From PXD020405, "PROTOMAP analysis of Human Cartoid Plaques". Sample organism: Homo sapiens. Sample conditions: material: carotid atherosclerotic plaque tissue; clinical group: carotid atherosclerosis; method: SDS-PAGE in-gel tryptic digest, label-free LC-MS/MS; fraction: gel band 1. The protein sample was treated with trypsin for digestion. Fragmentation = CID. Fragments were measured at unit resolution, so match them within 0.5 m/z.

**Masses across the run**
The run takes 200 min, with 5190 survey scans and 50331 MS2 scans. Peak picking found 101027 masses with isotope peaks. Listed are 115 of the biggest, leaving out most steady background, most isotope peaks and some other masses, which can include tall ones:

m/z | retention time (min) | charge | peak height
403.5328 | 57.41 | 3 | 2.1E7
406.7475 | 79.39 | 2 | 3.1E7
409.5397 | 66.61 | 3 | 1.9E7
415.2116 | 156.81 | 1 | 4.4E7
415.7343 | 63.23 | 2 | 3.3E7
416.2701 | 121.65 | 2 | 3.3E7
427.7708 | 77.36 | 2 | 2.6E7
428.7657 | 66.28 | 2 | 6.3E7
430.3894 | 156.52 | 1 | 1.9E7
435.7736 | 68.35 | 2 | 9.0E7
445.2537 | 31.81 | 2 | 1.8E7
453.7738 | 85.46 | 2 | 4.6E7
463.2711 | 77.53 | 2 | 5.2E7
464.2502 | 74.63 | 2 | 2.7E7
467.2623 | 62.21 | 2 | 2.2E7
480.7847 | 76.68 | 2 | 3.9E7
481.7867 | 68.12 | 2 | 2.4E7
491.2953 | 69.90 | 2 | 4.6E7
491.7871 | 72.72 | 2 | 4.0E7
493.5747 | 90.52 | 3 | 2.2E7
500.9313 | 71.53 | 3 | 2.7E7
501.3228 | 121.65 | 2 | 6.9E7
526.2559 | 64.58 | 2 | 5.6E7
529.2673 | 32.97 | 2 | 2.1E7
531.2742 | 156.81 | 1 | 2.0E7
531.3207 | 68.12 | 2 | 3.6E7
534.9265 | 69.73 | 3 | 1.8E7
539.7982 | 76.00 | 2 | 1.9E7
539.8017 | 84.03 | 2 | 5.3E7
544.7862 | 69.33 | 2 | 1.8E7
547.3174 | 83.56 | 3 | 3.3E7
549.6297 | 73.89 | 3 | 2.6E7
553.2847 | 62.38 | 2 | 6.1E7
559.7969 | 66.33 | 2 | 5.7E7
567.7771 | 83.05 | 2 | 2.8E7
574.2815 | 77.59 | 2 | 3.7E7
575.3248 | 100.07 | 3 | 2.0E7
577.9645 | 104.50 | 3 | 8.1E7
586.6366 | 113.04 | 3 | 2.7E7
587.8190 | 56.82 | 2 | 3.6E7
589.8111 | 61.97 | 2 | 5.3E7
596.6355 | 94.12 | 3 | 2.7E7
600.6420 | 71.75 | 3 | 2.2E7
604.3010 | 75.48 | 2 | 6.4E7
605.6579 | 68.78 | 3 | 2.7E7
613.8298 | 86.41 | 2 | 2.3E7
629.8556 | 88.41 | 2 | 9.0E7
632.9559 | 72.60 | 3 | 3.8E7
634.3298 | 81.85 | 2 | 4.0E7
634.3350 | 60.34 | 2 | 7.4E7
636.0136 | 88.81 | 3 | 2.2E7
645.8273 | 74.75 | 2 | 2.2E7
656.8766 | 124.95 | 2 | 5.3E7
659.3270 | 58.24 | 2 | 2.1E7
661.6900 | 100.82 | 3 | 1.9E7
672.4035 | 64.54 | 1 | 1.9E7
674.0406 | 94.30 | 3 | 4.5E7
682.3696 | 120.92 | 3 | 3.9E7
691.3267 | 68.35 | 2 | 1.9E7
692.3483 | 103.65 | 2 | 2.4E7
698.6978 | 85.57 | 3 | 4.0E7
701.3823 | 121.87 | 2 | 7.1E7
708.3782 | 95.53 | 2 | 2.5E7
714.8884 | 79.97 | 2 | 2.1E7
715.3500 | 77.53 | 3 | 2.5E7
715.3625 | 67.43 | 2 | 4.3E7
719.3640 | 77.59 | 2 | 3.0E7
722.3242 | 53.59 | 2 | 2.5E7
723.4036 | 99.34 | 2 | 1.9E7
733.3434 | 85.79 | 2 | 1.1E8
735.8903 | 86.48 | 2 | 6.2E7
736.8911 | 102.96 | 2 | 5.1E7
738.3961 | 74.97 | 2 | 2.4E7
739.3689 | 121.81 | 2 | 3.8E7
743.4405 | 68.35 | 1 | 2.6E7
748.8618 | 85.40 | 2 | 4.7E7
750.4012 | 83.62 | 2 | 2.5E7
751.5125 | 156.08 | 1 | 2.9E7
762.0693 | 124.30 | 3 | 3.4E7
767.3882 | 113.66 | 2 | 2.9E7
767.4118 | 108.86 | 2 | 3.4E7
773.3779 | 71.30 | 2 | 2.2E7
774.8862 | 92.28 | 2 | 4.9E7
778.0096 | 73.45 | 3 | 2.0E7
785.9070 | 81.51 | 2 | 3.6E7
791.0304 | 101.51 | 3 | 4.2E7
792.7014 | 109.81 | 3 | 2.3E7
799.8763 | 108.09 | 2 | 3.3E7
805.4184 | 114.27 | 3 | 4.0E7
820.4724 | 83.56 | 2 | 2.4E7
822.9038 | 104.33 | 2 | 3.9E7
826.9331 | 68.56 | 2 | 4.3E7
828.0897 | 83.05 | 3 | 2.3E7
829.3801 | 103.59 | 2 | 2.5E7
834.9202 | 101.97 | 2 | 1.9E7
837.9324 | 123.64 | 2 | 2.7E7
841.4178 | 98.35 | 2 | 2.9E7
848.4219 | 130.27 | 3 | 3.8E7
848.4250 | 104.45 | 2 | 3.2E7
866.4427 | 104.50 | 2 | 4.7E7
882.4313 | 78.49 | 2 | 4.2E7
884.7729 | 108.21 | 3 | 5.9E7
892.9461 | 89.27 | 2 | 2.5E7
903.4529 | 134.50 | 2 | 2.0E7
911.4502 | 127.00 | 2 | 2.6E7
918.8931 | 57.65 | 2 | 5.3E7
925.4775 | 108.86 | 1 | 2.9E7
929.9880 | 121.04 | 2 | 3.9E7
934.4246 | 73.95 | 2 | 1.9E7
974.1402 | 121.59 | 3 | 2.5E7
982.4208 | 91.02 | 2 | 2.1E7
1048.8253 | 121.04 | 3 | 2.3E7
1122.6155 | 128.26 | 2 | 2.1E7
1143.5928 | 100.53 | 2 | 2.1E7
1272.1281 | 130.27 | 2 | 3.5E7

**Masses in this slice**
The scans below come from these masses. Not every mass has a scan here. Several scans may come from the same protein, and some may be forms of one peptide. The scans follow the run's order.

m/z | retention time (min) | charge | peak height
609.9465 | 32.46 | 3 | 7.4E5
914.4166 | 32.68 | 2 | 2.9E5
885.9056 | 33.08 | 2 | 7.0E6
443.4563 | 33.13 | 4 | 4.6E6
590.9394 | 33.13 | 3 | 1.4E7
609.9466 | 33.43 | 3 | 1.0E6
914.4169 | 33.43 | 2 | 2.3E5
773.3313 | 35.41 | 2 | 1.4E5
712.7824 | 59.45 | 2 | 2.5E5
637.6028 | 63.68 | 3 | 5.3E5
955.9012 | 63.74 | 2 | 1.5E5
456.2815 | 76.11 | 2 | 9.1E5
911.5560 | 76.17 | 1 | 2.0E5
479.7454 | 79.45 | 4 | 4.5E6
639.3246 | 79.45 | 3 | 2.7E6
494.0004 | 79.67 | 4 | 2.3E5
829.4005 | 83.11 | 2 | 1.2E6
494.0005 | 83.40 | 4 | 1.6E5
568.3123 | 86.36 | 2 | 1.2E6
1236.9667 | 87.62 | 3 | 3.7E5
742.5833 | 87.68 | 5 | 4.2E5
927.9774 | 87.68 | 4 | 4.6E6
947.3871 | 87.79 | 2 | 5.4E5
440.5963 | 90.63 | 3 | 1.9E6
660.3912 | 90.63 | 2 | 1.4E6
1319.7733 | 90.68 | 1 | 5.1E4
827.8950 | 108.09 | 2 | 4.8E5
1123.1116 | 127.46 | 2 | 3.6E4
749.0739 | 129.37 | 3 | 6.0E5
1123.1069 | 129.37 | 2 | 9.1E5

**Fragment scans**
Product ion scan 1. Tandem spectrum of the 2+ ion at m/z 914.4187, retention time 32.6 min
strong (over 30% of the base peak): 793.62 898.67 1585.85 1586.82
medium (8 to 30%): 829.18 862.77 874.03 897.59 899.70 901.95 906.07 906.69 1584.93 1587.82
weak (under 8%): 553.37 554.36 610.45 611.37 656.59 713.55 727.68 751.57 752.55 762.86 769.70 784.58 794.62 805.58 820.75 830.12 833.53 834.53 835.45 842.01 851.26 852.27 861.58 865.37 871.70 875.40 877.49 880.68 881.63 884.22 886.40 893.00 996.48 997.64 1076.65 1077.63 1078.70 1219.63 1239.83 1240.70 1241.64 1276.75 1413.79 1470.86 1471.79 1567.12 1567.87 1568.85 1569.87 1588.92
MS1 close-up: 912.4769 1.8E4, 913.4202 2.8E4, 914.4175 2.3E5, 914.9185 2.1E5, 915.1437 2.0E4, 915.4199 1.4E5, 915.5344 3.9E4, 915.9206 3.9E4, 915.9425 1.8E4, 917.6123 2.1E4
Ranking:
1) GDTTTLYSQGGHGH[+57.0215]DPK, long shot
2) GDTTTLYSQGGHGHD[+57.0215]PK, long shot
3) GDTTTLYSQGGH[+57.0215]GHDPK, long shot
Peak labels for the leading candidate:
- 553.37: y4+
- 610.45: y5+
- 861.58: y8+
- 996.48: a10+
- 1076.65: y10+
- 1584.93: b15+

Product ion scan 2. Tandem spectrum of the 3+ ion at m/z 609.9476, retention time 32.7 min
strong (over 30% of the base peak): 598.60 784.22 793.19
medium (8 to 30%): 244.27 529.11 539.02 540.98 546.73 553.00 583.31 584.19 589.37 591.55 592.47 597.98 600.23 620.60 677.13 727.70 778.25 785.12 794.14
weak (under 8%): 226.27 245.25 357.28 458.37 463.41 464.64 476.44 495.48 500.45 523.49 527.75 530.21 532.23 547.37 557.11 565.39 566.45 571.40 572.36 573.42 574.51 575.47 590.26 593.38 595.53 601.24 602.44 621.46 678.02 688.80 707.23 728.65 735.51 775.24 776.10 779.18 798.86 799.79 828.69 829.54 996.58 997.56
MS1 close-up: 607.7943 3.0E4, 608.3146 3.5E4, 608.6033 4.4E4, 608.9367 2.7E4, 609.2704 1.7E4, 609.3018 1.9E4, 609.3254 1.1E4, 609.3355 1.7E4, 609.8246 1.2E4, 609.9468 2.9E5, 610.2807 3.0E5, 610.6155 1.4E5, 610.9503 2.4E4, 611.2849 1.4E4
Ranking:
1) GDTTTLYSQGGHGHD[+57.0215]PK, long shot
2) GDTTTLYSQGGH[+57.0215]GHDPK, long shot
3) GDTTTLYSQGGHGH[+57.0215]DPK, long shot
Peak labels for the leading candidate:
- 226.27: y2-H2O+
- 244.27: y2+
- 357.28: b4-H2O+
- 495.48: y9++
- 529.11: b15+++
- 539.02: y10++
- 571.40: b6-H2O+
- 589.37: b6+
- 590.26: b6+ iso1
- 592.47: y5-H2O+
- 620.60: y11++
- 677.13: y12++
- 727.70: y13++
- 778.25: y14++
- 784.22: b15-H2O++
- 793.19: b15++
- 828.69: y15++

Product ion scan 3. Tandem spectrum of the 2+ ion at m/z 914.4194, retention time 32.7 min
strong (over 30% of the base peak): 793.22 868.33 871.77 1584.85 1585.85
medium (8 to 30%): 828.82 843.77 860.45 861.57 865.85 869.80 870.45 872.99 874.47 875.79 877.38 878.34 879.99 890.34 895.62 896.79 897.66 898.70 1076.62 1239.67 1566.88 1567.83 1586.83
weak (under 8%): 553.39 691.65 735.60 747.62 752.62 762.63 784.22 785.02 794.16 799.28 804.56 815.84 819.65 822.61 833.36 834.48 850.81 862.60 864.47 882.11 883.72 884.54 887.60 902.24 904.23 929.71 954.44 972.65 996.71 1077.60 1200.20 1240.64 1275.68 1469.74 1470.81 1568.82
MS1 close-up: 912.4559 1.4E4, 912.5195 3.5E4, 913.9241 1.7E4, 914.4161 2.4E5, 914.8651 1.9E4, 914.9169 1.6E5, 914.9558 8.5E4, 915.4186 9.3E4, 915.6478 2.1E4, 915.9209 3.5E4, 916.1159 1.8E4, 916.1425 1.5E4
Ranking:
1) GDTTTLYSQGGH[+57.0215]GHDPK, toss-up
2) GDTTTLYSQGGHGH[+57.0215]DPK, long shot
3) GDTTTLYSQGGHGHD[+57.0215]PK, long shot
Peak labels for the leading candidate:
- 553.39: y5+
- 793.22: b15++
- 804.56: y7+
- 828.82: y15++
- 1076.62: y10+
- 1077.60: y10+ iso1
- 1239.67: y11+
- 1240.64: y11+ iso1
- 1275.68: b12+
- 1469.74: b14+
- 1470.81: b14+ iso1
- 1584.85: b15+
- 1585.85: b15+ iso1

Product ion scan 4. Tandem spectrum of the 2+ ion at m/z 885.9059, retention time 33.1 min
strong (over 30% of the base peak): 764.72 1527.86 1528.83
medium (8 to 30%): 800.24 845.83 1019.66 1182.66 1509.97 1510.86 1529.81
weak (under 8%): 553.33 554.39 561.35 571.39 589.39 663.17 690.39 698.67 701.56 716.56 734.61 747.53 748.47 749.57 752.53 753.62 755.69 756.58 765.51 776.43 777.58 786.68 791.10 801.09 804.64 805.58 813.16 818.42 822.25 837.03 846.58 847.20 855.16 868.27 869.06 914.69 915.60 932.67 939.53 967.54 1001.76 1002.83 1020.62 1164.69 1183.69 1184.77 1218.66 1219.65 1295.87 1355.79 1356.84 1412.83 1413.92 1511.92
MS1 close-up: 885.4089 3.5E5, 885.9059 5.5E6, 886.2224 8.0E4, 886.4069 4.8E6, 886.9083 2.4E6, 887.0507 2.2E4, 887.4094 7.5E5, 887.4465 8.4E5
Ranking:
1) GDTTTLYSQGGHGHDPK, near certain
Peak labels:
- 553.33: y5+
- 554.39: y5+ iso1
- 690.39: y6+
- 734.61: b7-H2O+
- 747.53: y7+
- 748.47: y7+ iso1
- 752.53: b7+
- 753.62: b7+ iso1
- 764.72: b15++
- 800.24: y15++
- 804.64: y8+
- 805.58: y8+ iso1
- 932.67: y9+
- 939.53: a9+
- 967.54: b9+
- 1019.66: y10+
- 1020.62: y10+ iso1
- 1182.66: y11+
- 1183.69: y11+ iso1
- 1218.66: b12+
- 1219.65: b12+ iso1
- 1412.83: b14+
- 1413.92: b14+ iso1
- 1509.97: b15-H2O+
- 1527.86: b15+
- 1528.83: b15+ iso1

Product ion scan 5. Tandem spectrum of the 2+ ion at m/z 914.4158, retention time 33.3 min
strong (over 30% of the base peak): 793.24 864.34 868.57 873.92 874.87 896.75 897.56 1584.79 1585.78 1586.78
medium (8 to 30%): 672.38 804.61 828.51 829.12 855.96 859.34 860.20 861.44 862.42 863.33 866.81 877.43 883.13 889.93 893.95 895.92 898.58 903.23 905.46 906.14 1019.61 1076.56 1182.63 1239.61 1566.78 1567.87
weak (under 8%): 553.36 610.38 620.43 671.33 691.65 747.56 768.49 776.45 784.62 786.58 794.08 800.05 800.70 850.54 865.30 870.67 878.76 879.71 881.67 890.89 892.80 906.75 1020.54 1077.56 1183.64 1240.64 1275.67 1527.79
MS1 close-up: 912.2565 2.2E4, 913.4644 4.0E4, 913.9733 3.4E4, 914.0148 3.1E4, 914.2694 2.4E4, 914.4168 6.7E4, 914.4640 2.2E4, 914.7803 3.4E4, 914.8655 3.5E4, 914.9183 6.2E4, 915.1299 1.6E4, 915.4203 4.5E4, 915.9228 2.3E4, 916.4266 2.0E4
Ranking: unidentified

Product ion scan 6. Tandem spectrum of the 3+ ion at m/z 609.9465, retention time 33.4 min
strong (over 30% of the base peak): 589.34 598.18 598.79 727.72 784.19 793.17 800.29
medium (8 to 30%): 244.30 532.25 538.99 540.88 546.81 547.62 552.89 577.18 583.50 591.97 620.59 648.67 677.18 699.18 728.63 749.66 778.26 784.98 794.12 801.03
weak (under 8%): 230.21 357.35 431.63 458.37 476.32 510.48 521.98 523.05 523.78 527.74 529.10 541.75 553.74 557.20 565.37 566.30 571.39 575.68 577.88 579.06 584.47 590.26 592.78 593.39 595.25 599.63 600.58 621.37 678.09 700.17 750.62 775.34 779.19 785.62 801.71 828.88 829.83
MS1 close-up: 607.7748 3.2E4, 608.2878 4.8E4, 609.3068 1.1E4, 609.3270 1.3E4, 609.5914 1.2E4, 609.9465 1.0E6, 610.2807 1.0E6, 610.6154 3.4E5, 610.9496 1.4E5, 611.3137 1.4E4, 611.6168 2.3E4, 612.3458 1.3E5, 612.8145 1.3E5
Ranking:
1) GDTTTLYSQGGH[+57.0215]GHDPK, long shot
2) GDTTTLYSQGGHGH[+57.0215]DPK, long shot
3) GDTTTLYSQGGHGHD[+57.0215]PK, long shot
Peak labels for the leading candidate:
- 244.30: y2+
- 476.32: b5+
- 532.25: b11-H2O++
- 538.99: y10++
- 552.89: y15+++
- 589.34: b6+
- 590.26: b6+ iso1
- 620.59: y11++
- 677.18: y12++
- 727.72: y13++
- 778.26: y14++
- 793.17: b15++

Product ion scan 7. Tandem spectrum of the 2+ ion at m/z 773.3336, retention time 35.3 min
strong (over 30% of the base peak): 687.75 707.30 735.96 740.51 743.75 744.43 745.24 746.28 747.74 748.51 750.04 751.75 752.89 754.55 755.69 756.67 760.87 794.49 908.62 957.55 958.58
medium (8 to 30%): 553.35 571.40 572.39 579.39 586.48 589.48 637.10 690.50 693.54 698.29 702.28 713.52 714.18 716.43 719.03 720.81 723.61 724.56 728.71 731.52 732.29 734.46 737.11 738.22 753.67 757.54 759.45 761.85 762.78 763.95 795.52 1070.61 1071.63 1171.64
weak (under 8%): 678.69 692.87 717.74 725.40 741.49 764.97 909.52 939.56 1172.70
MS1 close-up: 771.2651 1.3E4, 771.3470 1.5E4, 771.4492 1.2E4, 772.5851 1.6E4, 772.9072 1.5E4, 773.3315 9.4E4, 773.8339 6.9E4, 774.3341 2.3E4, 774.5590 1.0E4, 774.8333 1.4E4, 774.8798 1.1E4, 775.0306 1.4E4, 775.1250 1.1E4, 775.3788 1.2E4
Relative to scan 4, this peptide measures about 225.14 Da lighter. Moved by the same mass, divided by the ion's charge: scan 4's y8+ to 579.39 (y6+ here), y9+ to 707.30 (y7+ here), y10+ to 794.49 (y8+ here), y11+ to 957.55 (y9+ here), y15++ to 687.75 (y13++ here).
Ranking:
1) GDTTTLYSQGGHGHD, near certain
Peak labels:
- 571.40: b6-H2O+
- 579.39: y6+
- 586.48: y11++
- 589.48: b6+
- 637.10: y12++
- 687.75: y13++
- 707.30: y7+
- 734.46: b7-H2O+
- 794.49: y8+
- 795.52: y8+ iso1
- 957.55: y9+
- 958.58: y9+ iso1
- 1070.61: y10+
- 1071.63: y10+ iso1
- 1171.64: y11+
- 1172.70: y11+ iso1

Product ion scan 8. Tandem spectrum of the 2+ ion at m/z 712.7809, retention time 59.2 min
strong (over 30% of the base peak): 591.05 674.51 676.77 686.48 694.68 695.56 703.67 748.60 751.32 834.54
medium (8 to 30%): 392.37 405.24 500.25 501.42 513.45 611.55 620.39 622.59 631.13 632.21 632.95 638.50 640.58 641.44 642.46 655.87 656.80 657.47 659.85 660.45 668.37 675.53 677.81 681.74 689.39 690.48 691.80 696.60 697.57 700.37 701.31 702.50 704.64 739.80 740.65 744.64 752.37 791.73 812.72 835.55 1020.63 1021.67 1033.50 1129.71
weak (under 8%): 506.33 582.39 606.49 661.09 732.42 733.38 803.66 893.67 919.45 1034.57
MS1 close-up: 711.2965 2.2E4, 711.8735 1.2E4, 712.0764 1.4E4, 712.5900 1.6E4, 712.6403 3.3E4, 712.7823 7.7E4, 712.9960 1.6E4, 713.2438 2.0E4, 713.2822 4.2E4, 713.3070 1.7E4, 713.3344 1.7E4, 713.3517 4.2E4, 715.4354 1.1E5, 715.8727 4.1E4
Ranking:
1) DEC[+57.0215]WC[+57.0215]PANSTGK, very likely
Peak labels:
- 392.37: y4+
- 405.24: b3+
- 506.33: y5+
- 591.05: y10++
- 657.47: y7-NH3+
- 674.51: y7+
- 675.53: y7+ iso1
- 703.67: precursor-H2O++
- 751.32: b5+
- 752.37: b5+ iso1
- 834.54: y8+
- 835.55: y8+ iso1
- 919.45: b7+
- 1020.63: y9+
- 1021.67: y9+ iso1
- 1033.50: b8+
- 1034.57: b8+ iso1

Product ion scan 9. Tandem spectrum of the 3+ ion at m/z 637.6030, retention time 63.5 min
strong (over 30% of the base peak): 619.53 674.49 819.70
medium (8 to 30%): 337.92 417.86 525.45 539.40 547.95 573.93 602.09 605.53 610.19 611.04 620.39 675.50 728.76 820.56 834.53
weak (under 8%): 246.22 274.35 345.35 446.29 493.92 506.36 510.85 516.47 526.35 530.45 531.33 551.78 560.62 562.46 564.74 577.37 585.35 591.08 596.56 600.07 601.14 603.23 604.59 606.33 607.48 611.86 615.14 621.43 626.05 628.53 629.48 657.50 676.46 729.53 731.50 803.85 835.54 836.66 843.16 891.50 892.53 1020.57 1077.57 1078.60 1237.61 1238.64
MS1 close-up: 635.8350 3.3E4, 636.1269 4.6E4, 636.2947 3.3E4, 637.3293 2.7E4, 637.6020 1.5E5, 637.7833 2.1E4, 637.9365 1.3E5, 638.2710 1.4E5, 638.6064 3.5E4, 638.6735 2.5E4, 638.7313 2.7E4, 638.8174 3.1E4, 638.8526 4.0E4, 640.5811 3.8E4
Relative to scan 8, the neutral mass is about 486.24 Da heavier. The peaks in common include that scan's y5+, y7+, y8+, y9+ and y10++. Moved by the same mass: that scan's b3+ to 891.50 (b7+ here), b5+ to 1237.61 (b9+ here).
Ranking:
1) C[+57.0215]IGRDEC[+57.0215]WC[+57.0215]PANSTGK, near certain
Peak labels:
- 246.22: a2+
- 274.35: b2+
- 337.92: y7++
- 417.86: y8++
- 446.29: b7++
- 506.36: y5+
- 510.85: y9++
- 539.40: b8++
- 577.37: y6+
- 585.35: b5-NH3+
- 591.08: y10++
- 619.53: b9++
- 674.49: y7+
- 675.50: y7+ iso1
- 731.50: b6+
- 803.85: b13++
- 819.70: y14++
- 834.53: y8+
- 835.54: y8+ iso1
- 891.50: b7+
- 892.53: b7+ iso1
- 1020.57: y9+
- 1077.57: b8+
- 1078.60: b8+ iso1
- 1237.61: b9+
- 1238.64: b9+ iso1

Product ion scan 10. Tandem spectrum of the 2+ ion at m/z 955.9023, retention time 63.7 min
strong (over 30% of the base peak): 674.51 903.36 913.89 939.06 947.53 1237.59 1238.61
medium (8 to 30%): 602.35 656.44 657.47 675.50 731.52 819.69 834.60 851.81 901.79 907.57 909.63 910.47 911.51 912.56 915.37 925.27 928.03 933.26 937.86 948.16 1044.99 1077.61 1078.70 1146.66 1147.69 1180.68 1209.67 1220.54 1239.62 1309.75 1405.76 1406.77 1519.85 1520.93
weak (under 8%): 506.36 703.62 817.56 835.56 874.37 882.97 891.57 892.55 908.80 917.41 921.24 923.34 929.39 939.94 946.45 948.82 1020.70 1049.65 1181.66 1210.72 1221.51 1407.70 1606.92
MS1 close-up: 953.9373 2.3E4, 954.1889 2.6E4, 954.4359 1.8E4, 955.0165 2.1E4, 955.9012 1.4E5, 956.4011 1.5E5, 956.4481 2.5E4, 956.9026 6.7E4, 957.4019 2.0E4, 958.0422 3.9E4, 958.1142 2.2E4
Same neutral mass as scan 9, at another charge and at about the same time. Shared peaks include scan 9's b7+, b8+, b9+, y5+, y7+, y8+, y9+ and y14++.
Ranking:
1) C[+57.0215]IGRDEC[+57.0215]WC[+57.0215]PANSTGK, near certain
Peak labels:
- 506.36: y5+
- 602.35: b5+
- 656.44: y7-H2O+
- 657.47: y7-NH3+
- 674.51: y7+
- 675.50: y7+ iso1
- 731.52: b6+
- 817.56: y8-NH3+
- 819.69: y14++
- 834.60: y8+
- 835.56: y8+ iso1
- 874.37: b7-NH3+
- 882.97: b15++
- 891.57: b7+
- 1020.70: y9+
- 1049.65: a8+
- 1077.61: b8+
- 1078.70: b8+ iso1
- 1180.68: y10+
- 1181.66: y10+ iso1
- 1220.54: b9-NH3+
- 1221.51: b9-NH3+ iso1
- 1237.59: b9+
- 1238.61: b9+ iso1
- 1309.75: y11+
- 1405.76: b11+
- 1406.77: b11+ iso1
- 1519.85: b12+
- 1520.93: b12+ iso1
- 1606.92: b13+

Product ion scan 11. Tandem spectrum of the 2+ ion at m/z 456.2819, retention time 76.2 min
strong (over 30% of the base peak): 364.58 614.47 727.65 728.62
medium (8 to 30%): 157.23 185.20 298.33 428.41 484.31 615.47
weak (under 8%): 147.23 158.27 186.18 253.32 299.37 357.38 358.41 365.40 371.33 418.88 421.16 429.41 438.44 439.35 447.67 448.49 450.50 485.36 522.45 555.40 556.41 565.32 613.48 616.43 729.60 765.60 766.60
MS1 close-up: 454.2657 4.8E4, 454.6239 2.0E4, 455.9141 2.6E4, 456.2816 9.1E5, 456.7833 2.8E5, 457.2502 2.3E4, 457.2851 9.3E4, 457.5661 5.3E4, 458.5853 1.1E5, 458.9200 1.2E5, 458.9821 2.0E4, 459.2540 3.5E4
Ranking:
1) ALLE[+57.0215]APLK, very likely
Peak labels:
- 147.23: y1+
- 157.23: a2+
- 185.20: b2+
- 298.33: b3+
- 357.38: y3+
- 358.41: y3+ iso1
- 364.58: y6++
- 428.41: y4+
- 429.41: y4+ iso1
- 484.31: b4+
- 485.36: b4+ iso1
- 555.40: b5+
- 614.47: y5+
- 615.47: y5+ iso1
- 727.65: y6+
- 728.62: y6+ iso1
- 765.60: b7+
- 766.60: b7+ iso1

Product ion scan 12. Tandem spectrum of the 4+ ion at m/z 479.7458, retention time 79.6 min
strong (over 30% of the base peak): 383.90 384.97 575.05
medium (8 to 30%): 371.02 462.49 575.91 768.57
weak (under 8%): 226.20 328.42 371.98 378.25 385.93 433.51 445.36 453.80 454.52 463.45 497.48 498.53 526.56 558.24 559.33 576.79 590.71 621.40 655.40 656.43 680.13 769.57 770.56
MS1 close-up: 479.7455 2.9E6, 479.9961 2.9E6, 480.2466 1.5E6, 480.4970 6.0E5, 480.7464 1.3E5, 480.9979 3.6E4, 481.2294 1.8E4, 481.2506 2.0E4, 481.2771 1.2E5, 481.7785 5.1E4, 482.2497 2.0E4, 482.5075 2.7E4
Ranking:
1) FC[+57.0215]HLPIPQPDREPPGR, near certain
Peak labels:
- 328.42: b5++
- 383.90: y10+++
- 433.51: b7++
- 462.49: y8++
- 497.48: b8++
- 526.56: y9++
- 558.24: b4+
- 559.33: b4+ iso1
- 575.05: y10++
- 655.40: b5+
- 656.43: b5+ iso1
- 680.13: y12++
- 768.57: b6+
- 769.57: b6+ iso1

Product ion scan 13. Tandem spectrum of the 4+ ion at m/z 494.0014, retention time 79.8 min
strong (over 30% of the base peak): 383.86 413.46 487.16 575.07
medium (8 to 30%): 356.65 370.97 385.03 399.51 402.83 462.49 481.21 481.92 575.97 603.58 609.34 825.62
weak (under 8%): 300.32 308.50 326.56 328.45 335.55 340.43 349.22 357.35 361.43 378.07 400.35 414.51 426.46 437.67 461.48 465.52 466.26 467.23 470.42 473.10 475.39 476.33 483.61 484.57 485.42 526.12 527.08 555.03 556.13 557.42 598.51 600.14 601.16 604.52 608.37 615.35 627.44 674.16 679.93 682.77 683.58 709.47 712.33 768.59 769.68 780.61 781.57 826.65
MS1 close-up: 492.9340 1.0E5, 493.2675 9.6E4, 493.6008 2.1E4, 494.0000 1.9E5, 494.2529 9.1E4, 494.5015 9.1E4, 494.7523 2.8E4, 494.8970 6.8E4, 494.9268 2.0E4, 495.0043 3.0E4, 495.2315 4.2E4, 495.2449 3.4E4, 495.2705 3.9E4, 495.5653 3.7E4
Ranking: unassigned

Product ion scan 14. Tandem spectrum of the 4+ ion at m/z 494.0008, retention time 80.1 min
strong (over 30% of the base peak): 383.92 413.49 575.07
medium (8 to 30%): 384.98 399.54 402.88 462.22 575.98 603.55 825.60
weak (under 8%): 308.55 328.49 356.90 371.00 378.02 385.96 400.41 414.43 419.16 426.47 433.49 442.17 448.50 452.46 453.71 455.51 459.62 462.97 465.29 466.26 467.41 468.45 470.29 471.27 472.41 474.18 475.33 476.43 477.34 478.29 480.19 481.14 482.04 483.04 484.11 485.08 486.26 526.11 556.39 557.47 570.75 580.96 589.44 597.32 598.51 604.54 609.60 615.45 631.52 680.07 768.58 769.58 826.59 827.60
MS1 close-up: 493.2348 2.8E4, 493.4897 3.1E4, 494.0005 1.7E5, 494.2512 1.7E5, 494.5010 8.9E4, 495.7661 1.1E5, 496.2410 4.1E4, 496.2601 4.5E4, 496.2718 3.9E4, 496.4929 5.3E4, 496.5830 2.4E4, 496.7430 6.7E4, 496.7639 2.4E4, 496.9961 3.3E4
Ranking: none found

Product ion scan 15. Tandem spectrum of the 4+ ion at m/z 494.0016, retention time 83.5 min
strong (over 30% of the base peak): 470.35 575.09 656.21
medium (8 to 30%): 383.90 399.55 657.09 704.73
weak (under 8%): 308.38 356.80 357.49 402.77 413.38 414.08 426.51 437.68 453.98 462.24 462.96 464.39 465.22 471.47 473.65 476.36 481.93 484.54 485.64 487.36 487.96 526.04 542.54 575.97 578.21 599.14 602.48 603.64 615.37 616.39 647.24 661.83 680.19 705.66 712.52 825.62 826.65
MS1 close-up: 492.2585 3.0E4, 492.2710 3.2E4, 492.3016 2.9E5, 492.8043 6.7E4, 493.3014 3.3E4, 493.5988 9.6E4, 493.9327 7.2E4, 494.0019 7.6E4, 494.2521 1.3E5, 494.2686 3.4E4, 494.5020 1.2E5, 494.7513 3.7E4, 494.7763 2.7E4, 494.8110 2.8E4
Ranking:
1) FC[+57.0215]H[+57.0215]LPIPQPDREPPGR, toss-up
2) [+57.0215]-FC[+57.0215]HLPIPQPDREPPGR, long shot
Peak labels for the leading candidate:
- 383.90: y10+++
- 413.38: b6++
- 575.09: y10++
- 615.37: b4+
- 616.39: b4+ iso1
- 680.19: y12++

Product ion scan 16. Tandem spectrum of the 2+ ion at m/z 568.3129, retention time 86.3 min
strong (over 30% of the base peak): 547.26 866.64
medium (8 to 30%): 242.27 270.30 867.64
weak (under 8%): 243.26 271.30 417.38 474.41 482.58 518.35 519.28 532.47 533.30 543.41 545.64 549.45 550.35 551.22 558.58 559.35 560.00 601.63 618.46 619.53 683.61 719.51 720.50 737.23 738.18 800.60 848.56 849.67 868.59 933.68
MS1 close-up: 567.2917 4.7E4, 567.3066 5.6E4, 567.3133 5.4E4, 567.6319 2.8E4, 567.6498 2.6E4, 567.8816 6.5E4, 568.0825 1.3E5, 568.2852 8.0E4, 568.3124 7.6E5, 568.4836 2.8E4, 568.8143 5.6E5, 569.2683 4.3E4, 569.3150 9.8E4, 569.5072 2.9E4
Ranking:
1) [+57.0215]-IVFTPTIC[+57.0215]K, long shot
Peak labels:
- 242.27: a2+
- 270.30: b2+
- 417.38: b3+
- 474.41: y8-H2O++
- 518.35: b4+
- 519.28: b4+ iso1
- 559.35: precursor-H2O++
- 618.46: y5+
- 619.53: y5+ iso1
- 719.51: y6+
- 720.50: y6+ iso1
- 866.64: y7+
- 867.64: y7+ iso1

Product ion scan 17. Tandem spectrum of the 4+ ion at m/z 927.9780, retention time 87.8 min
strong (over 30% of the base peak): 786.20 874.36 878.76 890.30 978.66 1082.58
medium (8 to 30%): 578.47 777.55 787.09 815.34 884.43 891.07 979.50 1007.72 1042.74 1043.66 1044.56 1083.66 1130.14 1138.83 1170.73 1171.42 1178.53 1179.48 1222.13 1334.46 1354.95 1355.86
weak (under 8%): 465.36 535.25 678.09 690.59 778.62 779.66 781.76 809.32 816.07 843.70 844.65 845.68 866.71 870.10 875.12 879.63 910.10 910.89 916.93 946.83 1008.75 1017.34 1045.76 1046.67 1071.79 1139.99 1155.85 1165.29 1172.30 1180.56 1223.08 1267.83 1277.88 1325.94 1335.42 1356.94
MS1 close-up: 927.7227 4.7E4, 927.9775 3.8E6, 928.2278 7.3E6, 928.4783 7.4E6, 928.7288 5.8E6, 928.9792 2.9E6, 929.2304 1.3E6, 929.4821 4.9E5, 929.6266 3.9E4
Ranking:
1) AQPPAPQSPPAPQSPPAGTLSGLSQTHPSQQHVGLSR, very likely
Peak labels:
- 465.36: b5+
- 690.59: b7+
- 777.55: b8+
- 779.66: y7-NH3+
- 786.20: y23+++
- 866.71: y16++
- 874.36: b9+
- 910.10: y17++
- 978.66: y29+++
- 1017.34: y19++
- 1042.74: b11+
- 1043.66: b11+ iso1
- 1082.58: y32+++
- 1178.53: y23++
- 1267.83: b13+
- 1334.46: y26++
- 1354.95: b14+

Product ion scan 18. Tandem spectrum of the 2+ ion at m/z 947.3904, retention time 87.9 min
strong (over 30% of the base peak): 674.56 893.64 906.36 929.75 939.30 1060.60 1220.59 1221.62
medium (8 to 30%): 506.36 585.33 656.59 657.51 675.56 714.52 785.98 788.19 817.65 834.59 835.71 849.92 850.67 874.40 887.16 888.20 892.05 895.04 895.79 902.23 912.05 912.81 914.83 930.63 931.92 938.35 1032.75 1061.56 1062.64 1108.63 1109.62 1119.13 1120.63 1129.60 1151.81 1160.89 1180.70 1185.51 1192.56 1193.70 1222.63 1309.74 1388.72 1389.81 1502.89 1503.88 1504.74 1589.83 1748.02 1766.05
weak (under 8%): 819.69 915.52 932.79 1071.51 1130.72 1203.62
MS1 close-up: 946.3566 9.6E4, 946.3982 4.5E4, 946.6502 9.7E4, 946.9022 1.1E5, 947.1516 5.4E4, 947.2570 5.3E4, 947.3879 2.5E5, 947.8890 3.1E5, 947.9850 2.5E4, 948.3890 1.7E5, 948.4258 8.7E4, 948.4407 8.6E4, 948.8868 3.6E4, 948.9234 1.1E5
Relative to scan 9, the neutral mass is about 17.02 Da lighter. The peaks in common include that scan's y5+, y7+, y8+ and y14++. Shifted by that mass: that scan's b6+ to 714.52, b8+ to 1060.60, b9+ to 1220.59.
Ranking:
1) C[+39.9949]IGRDEC[+57.0215]WC[+57.0215]PANSTGK, toss-up
Peak labels:
- 506.36: y5+
- 585.33: b5+
- 656.59: y7-H2O+
- 657.51: y7-NH3+
- 674.56: y7+
- 675.56: y7+ iso1
- 714.52: b6+
- 819.69: y14++
- 834.59: y8+
- 835.71: y8+ iso1
- 1060.60: b8+
- 1061.56: b8+ iso1
- 1180.70: y10+
- 1203.62: b9-NH3+
- 1220.59: b9+
- 1221.62: b9+ iso1
- 1309.74: y11+
- 1388.72: b11+
- 1502.89: b12+
- 1503.88: b12+ iso1
- 1589.83: b13+

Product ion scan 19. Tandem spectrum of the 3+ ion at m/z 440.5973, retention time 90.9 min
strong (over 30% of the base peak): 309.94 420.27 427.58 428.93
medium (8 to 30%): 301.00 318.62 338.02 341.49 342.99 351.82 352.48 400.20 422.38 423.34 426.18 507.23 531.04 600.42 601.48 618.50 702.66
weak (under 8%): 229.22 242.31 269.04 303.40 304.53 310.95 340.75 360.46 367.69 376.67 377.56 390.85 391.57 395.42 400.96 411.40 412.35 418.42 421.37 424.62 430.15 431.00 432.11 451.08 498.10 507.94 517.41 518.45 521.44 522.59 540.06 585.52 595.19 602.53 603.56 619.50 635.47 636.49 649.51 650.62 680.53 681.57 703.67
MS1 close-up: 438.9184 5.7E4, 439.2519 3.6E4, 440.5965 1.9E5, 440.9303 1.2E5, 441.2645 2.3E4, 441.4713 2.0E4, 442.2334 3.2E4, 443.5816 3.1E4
Ranking:
1) IKIVFTPTIC[+57.0215]K, near certain
Peak labels:
- 242.31: b2+
- 309.94: y5++
- 342.99: b6-H2O++
- 400.20: b7++
- 420.27: y3+
- 421.37: y3+ iso1
- 507.23: b9++
- 521.44: y4+
- 522.59: y4+ iso1
- 531.04: y9-H2O++
- 618.50: y5+
- 619.50: y5+ iso1
- 702.66: b6+
- 703.67: b6+ iso1

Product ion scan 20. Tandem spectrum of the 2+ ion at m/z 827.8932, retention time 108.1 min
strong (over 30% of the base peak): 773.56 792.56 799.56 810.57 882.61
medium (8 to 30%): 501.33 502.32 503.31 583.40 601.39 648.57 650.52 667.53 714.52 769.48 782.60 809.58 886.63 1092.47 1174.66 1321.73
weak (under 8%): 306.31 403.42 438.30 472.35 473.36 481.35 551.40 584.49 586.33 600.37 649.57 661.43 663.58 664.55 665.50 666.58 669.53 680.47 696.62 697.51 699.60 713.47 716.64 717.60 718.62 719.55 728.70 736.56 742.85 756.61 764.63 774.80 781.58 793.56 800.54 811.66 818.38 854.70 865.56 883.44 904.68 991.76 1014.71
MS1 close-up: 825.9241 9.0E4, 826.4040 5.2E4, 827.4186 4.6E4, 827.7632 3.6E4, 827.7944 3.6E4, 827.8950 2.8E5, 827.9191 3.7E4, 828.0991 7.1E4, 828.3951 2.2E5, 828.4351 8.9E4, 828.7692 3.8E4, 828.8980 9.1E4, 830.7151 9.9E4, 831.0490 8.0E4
Ranking:
1) [+57.0215]-IYFC[+57.0215]QIPC[+57.0215]LNGGR, very likely
Peak labels:
- 306.31: a2+
- 403.42: y4+
- 481.35: b3+
- 661.43: y11++
- 769.48: b5+
- 773.56: y7+
- 865.56: b6-NH3+
- 882.61: b6+
- 883.44: b6+ iso1
- 886.63: y8+
- 1014.71: y9+
- 1174.66: y10+
- 1321.73: y11+

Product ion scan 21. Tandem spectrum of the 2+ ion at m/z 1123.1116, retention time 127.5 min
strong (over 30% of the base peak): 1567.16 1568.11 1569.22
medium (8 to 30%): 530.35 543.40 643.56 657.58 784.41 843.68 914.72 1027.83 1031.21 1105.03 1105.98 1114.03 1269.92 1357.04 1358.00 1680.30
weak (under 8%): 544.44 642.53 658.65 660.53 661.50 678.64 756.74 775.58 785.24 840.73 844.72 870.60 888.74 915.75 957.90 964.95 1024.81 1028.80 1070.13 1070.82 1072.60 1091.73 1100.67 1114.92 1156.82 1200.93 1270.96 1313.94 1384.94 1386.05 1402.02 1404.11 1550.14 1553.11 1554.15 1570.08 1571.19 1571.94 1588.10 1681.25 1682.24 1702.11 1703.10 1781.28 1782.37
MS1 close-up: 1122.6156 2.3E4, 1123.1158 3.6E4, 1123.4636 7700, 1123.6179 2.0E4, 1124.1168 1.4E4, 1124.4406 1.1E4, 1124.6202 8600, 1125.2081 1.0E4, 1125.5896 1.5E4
Ranking:
1) QSTFTLPLSNQ[+0.9840]LASVNPSLVK, toss-up
2) QSTFTLPLSNQLASVNPSLVK picked at isotope +1, long shot
3) QSTFTLPLSN[+0.9840]QLASVNPSLVK, long shot
4) QSTFTLPLSNQLASVN[+0.9840]PSLVK, long shot
Peak labels for the leading candidate:
- 543.40: y5+
- 544.44: y5+ iso1
- 657.58: y6+
- 658.65: y6+ iso1
- 660.53: b6-H2O+
- 678.64: b6+
- 756.74: y7+
- 775.58: b7+
- 843.68: y8+
- 844.72: y8+ iso1
- 870.60: b8-H2O+
- 888.74: b8+
- 914.72: y9+
- 915.75: y9+ iso1
- 1027.83: y10+
- 1028.80: y10+ iso1
- 1114.03: precursor-H2O++
- 1156.82: y11+
- 1200.93: b11-H2O+
- 1313.94: b12-H2O+
- 1384.94: b13-H2O+
- 1550.14: y15-H2O+
- 1571.94: b15-NH3+
- 1703.10: b16+

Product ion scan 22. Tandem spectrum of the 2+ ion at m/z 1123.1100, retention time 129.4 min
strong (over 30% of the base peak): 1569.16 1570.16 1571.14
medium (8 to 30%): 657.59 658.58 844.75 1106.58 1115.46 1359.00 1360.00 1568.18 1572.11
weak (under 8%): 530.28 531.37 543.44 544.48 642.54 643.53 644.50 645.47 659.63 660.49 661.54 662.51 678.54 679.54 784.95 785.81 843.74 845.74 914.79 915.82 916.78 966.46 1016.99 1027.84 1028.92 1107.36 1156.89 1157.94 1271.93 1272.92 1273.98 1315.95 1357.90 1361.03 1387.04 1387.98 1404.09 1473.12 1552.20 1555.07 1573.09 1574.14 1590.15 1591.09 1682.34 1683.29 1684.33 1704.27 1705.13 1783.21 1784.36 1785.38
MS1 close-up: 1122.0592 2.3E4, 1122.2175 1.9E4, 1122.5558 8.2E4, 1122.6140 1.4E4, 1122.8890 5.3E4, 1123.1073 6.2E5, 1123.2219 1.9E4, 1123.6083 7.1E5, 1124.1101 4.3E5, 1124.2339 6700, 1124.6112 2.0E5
Ranking:
1) QSTFTLPLSNQ[+0.9840]LASVNPSLVK, long shot
2) QSTFTLPLSN[+0.9840]QLASVNPSLVK, long shot
3) QSTFTLPLSNQLASVN[+0.9840]PSLVK, long shot
Peak labels for the leading candidate:
- 543.44: y5+
- 657.59: y6+
- 660.49: b6-H2O+
- 678.54: b6+
- 843.74: y8+
- 914.79: y9+
- 1027.84: y10+
- 1156.89: y11+
- 1357.90: y13+
- 1568.18: y15+
- 1783.21: b17-NH3+

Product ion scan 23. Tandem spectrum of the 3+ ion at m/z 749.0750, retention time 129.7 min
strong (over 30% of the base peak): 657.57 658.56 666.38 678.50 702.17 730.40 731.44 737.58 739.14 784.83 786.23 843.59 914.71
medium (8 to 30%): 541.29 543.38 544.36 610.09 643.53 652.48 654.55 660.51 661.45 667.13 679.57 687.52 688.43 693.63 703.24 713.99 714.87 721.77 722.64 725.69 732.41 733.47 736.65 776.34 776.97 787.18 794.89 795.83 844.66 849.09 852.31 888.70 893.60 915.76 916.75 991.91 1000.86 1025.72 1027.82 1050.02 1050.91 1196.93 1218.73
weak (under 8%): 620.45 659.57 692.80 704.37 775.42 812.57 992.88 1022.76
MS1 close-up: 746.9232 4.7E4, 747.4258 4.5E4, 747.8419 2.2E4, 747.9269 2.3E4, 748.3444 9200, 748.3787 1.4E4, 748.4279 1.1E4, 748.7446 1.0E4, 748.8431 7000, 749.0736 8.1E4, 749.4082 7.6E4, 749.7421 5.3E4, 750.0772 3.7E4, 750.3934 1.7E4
Ranking:
1) QSTFTLPLSN[+0.9840]QLASVNPSLVK, toss-up
2) QSTFTLPLSNQ[+0.9840]LASVNPSLVK, long shot
Peak labels for the leading candidate:
- 543.38: y5+
- 544.36: y5+ iso1
- 610.09: b11++
- 657.57: y6+
- 658.56: y6+ iso1
- 666.38: b12++
- 678.50: b6+
- 702.17: b13++
- 775.42: b7+
- 784.83: y15++
- 786.23: b15-H2O++
- 843.59: y8+
- 844.66: y8+ iso1
- 852.31: b16++
- 888.70: b8+
- 914.71: y9+
- 915.76: y9+ iso1
- 1000.86: b19++
- 1027.82: y10+
- 1218.73: b11+

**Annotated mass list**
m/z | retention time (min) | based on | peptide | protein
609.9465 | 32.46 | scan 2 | GDTTTLYSQGGHGHD[+57.0215]PK (only a guess) | LTBP2, if the peptide is right
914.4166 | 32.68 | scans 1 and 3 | GDTTTLYSQGGH[+57.0215]GHDPK (only a guess) | LTBP2, if the peptide is right
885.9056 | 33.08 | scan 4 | GDTTTLYSQGGHGHDPK | LTBP2
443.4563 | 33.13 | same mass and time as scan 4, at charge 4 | GDTTTLYSQGGHGHDPK | LTBP2
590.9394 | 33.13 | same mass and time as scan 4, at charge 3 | GDTTTLYSQGGHGHDPK | LTBP2
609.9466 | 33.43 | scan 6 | GDTTTLYSQGGH[+57.0215]GHDPK (only a guess) | LTBP2, if the peptide is right
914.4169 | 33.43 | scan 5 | unknown | -
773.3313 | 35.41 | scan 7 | GDTTTLYSQGGHGHD | LTBP2
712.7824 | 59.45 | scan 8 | DEC[+57.0215]WC[+57.0215]PANSTGK | LTBP2
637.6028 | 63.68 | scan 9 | C[+57.0215]IGRDEC[+57.0215]WC[+57.0215]PANSTGK | LTBP2
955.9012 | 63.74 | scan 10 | C[+57.0215]IGRDEC[+57.0215]WC[+57.0215]PANSTGK | LTBP2
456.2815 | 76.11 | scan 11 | ALLE[+57.0215]APLK | LTBP2
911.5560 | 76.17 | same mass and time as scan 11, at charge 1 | ALLE[+57.0215]APLK | LTBP2
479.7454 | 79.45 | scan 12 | FC[+57.0215]HLPIPQPDREPPGR | LTBP2
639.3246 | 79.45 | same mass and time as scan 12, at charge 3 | FC[+57.0215]HLPIPQPDREPPGR | LTBP2
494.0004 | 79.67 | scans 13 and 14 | unknown | -
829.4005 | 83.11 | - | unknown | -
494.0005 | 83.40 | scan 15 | FC[+57.0215]H[+57.0215]LPIPQPDREPPGR (only a guess) | LTBP2, if the peptide is right
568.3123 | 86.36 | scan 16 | [+57.0215]-IVFTPTIC[+57.0215]K (only a guess) | LTBP2, if the peptide is right
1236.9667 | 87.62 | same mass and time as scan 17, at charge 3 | AQPPAPQSPPAPQSPPAGTLSGLSQTHPSQQHVGLSR | LTBP2
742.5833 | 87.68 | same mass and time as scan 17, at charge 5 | AQPPAPQSPPAPQSPPAGTLSGLSQTHPSQQHVGLSR | LTBP2
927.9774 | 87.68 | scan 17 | AQPPAPQSPPAPQSPPAGTLSGLSQTHPSQQHVGLSR | LTBP2
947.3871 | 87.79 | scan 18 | C[+39.9949]IGRDEC[+57.0215]WC[+57.0215]PANSTGK (uncertain) | LTBP2, if the peptide is right
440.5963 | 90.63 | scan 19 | IKIVFTPTIC[+57.0215]K | LTBP2
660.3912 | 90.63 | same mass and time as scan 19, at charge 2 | IKIVFTPTIC[+57.0215]K | LTBP2
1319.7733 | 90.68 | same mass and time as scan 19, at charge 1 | IKIVFTPTIC[+57.0215]K | LTBP2
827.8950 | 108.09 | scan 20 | [+57.0215]-IYFC[+57.0215]QIPC[+57.0215]LNGGR | LTBP2
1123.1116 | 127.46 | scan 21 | QSTFTLPLSNQ[+0.9840]LASVNPSLVK (modification uncertain) | LTBP2
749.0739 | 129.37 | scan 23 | QSTFTLPLSN[+0.9840]QLASVNPSLVK (site uncertain) | LTBP2
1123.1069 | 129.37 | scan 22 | QSTFTLPLSNQ[+0.9840]LASVNPSLVK (only a guess) | LTBP2, if the peptide is right

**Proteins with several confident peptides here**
- Scans 4, 7, 8, 9, 10, 11, 12, 17, 19, 20, 21 and 23: 10 peptides of Latent-transforming growth factor beta-binding protein 2 (LTBP2, Q14767). These scans cover residues 260-296, 351-361, 376-392, 397-441 and 447-475 of its 1821 residues. Scans 1, 2, 3, 6, 15, 16, 18 and 22 may belong here too.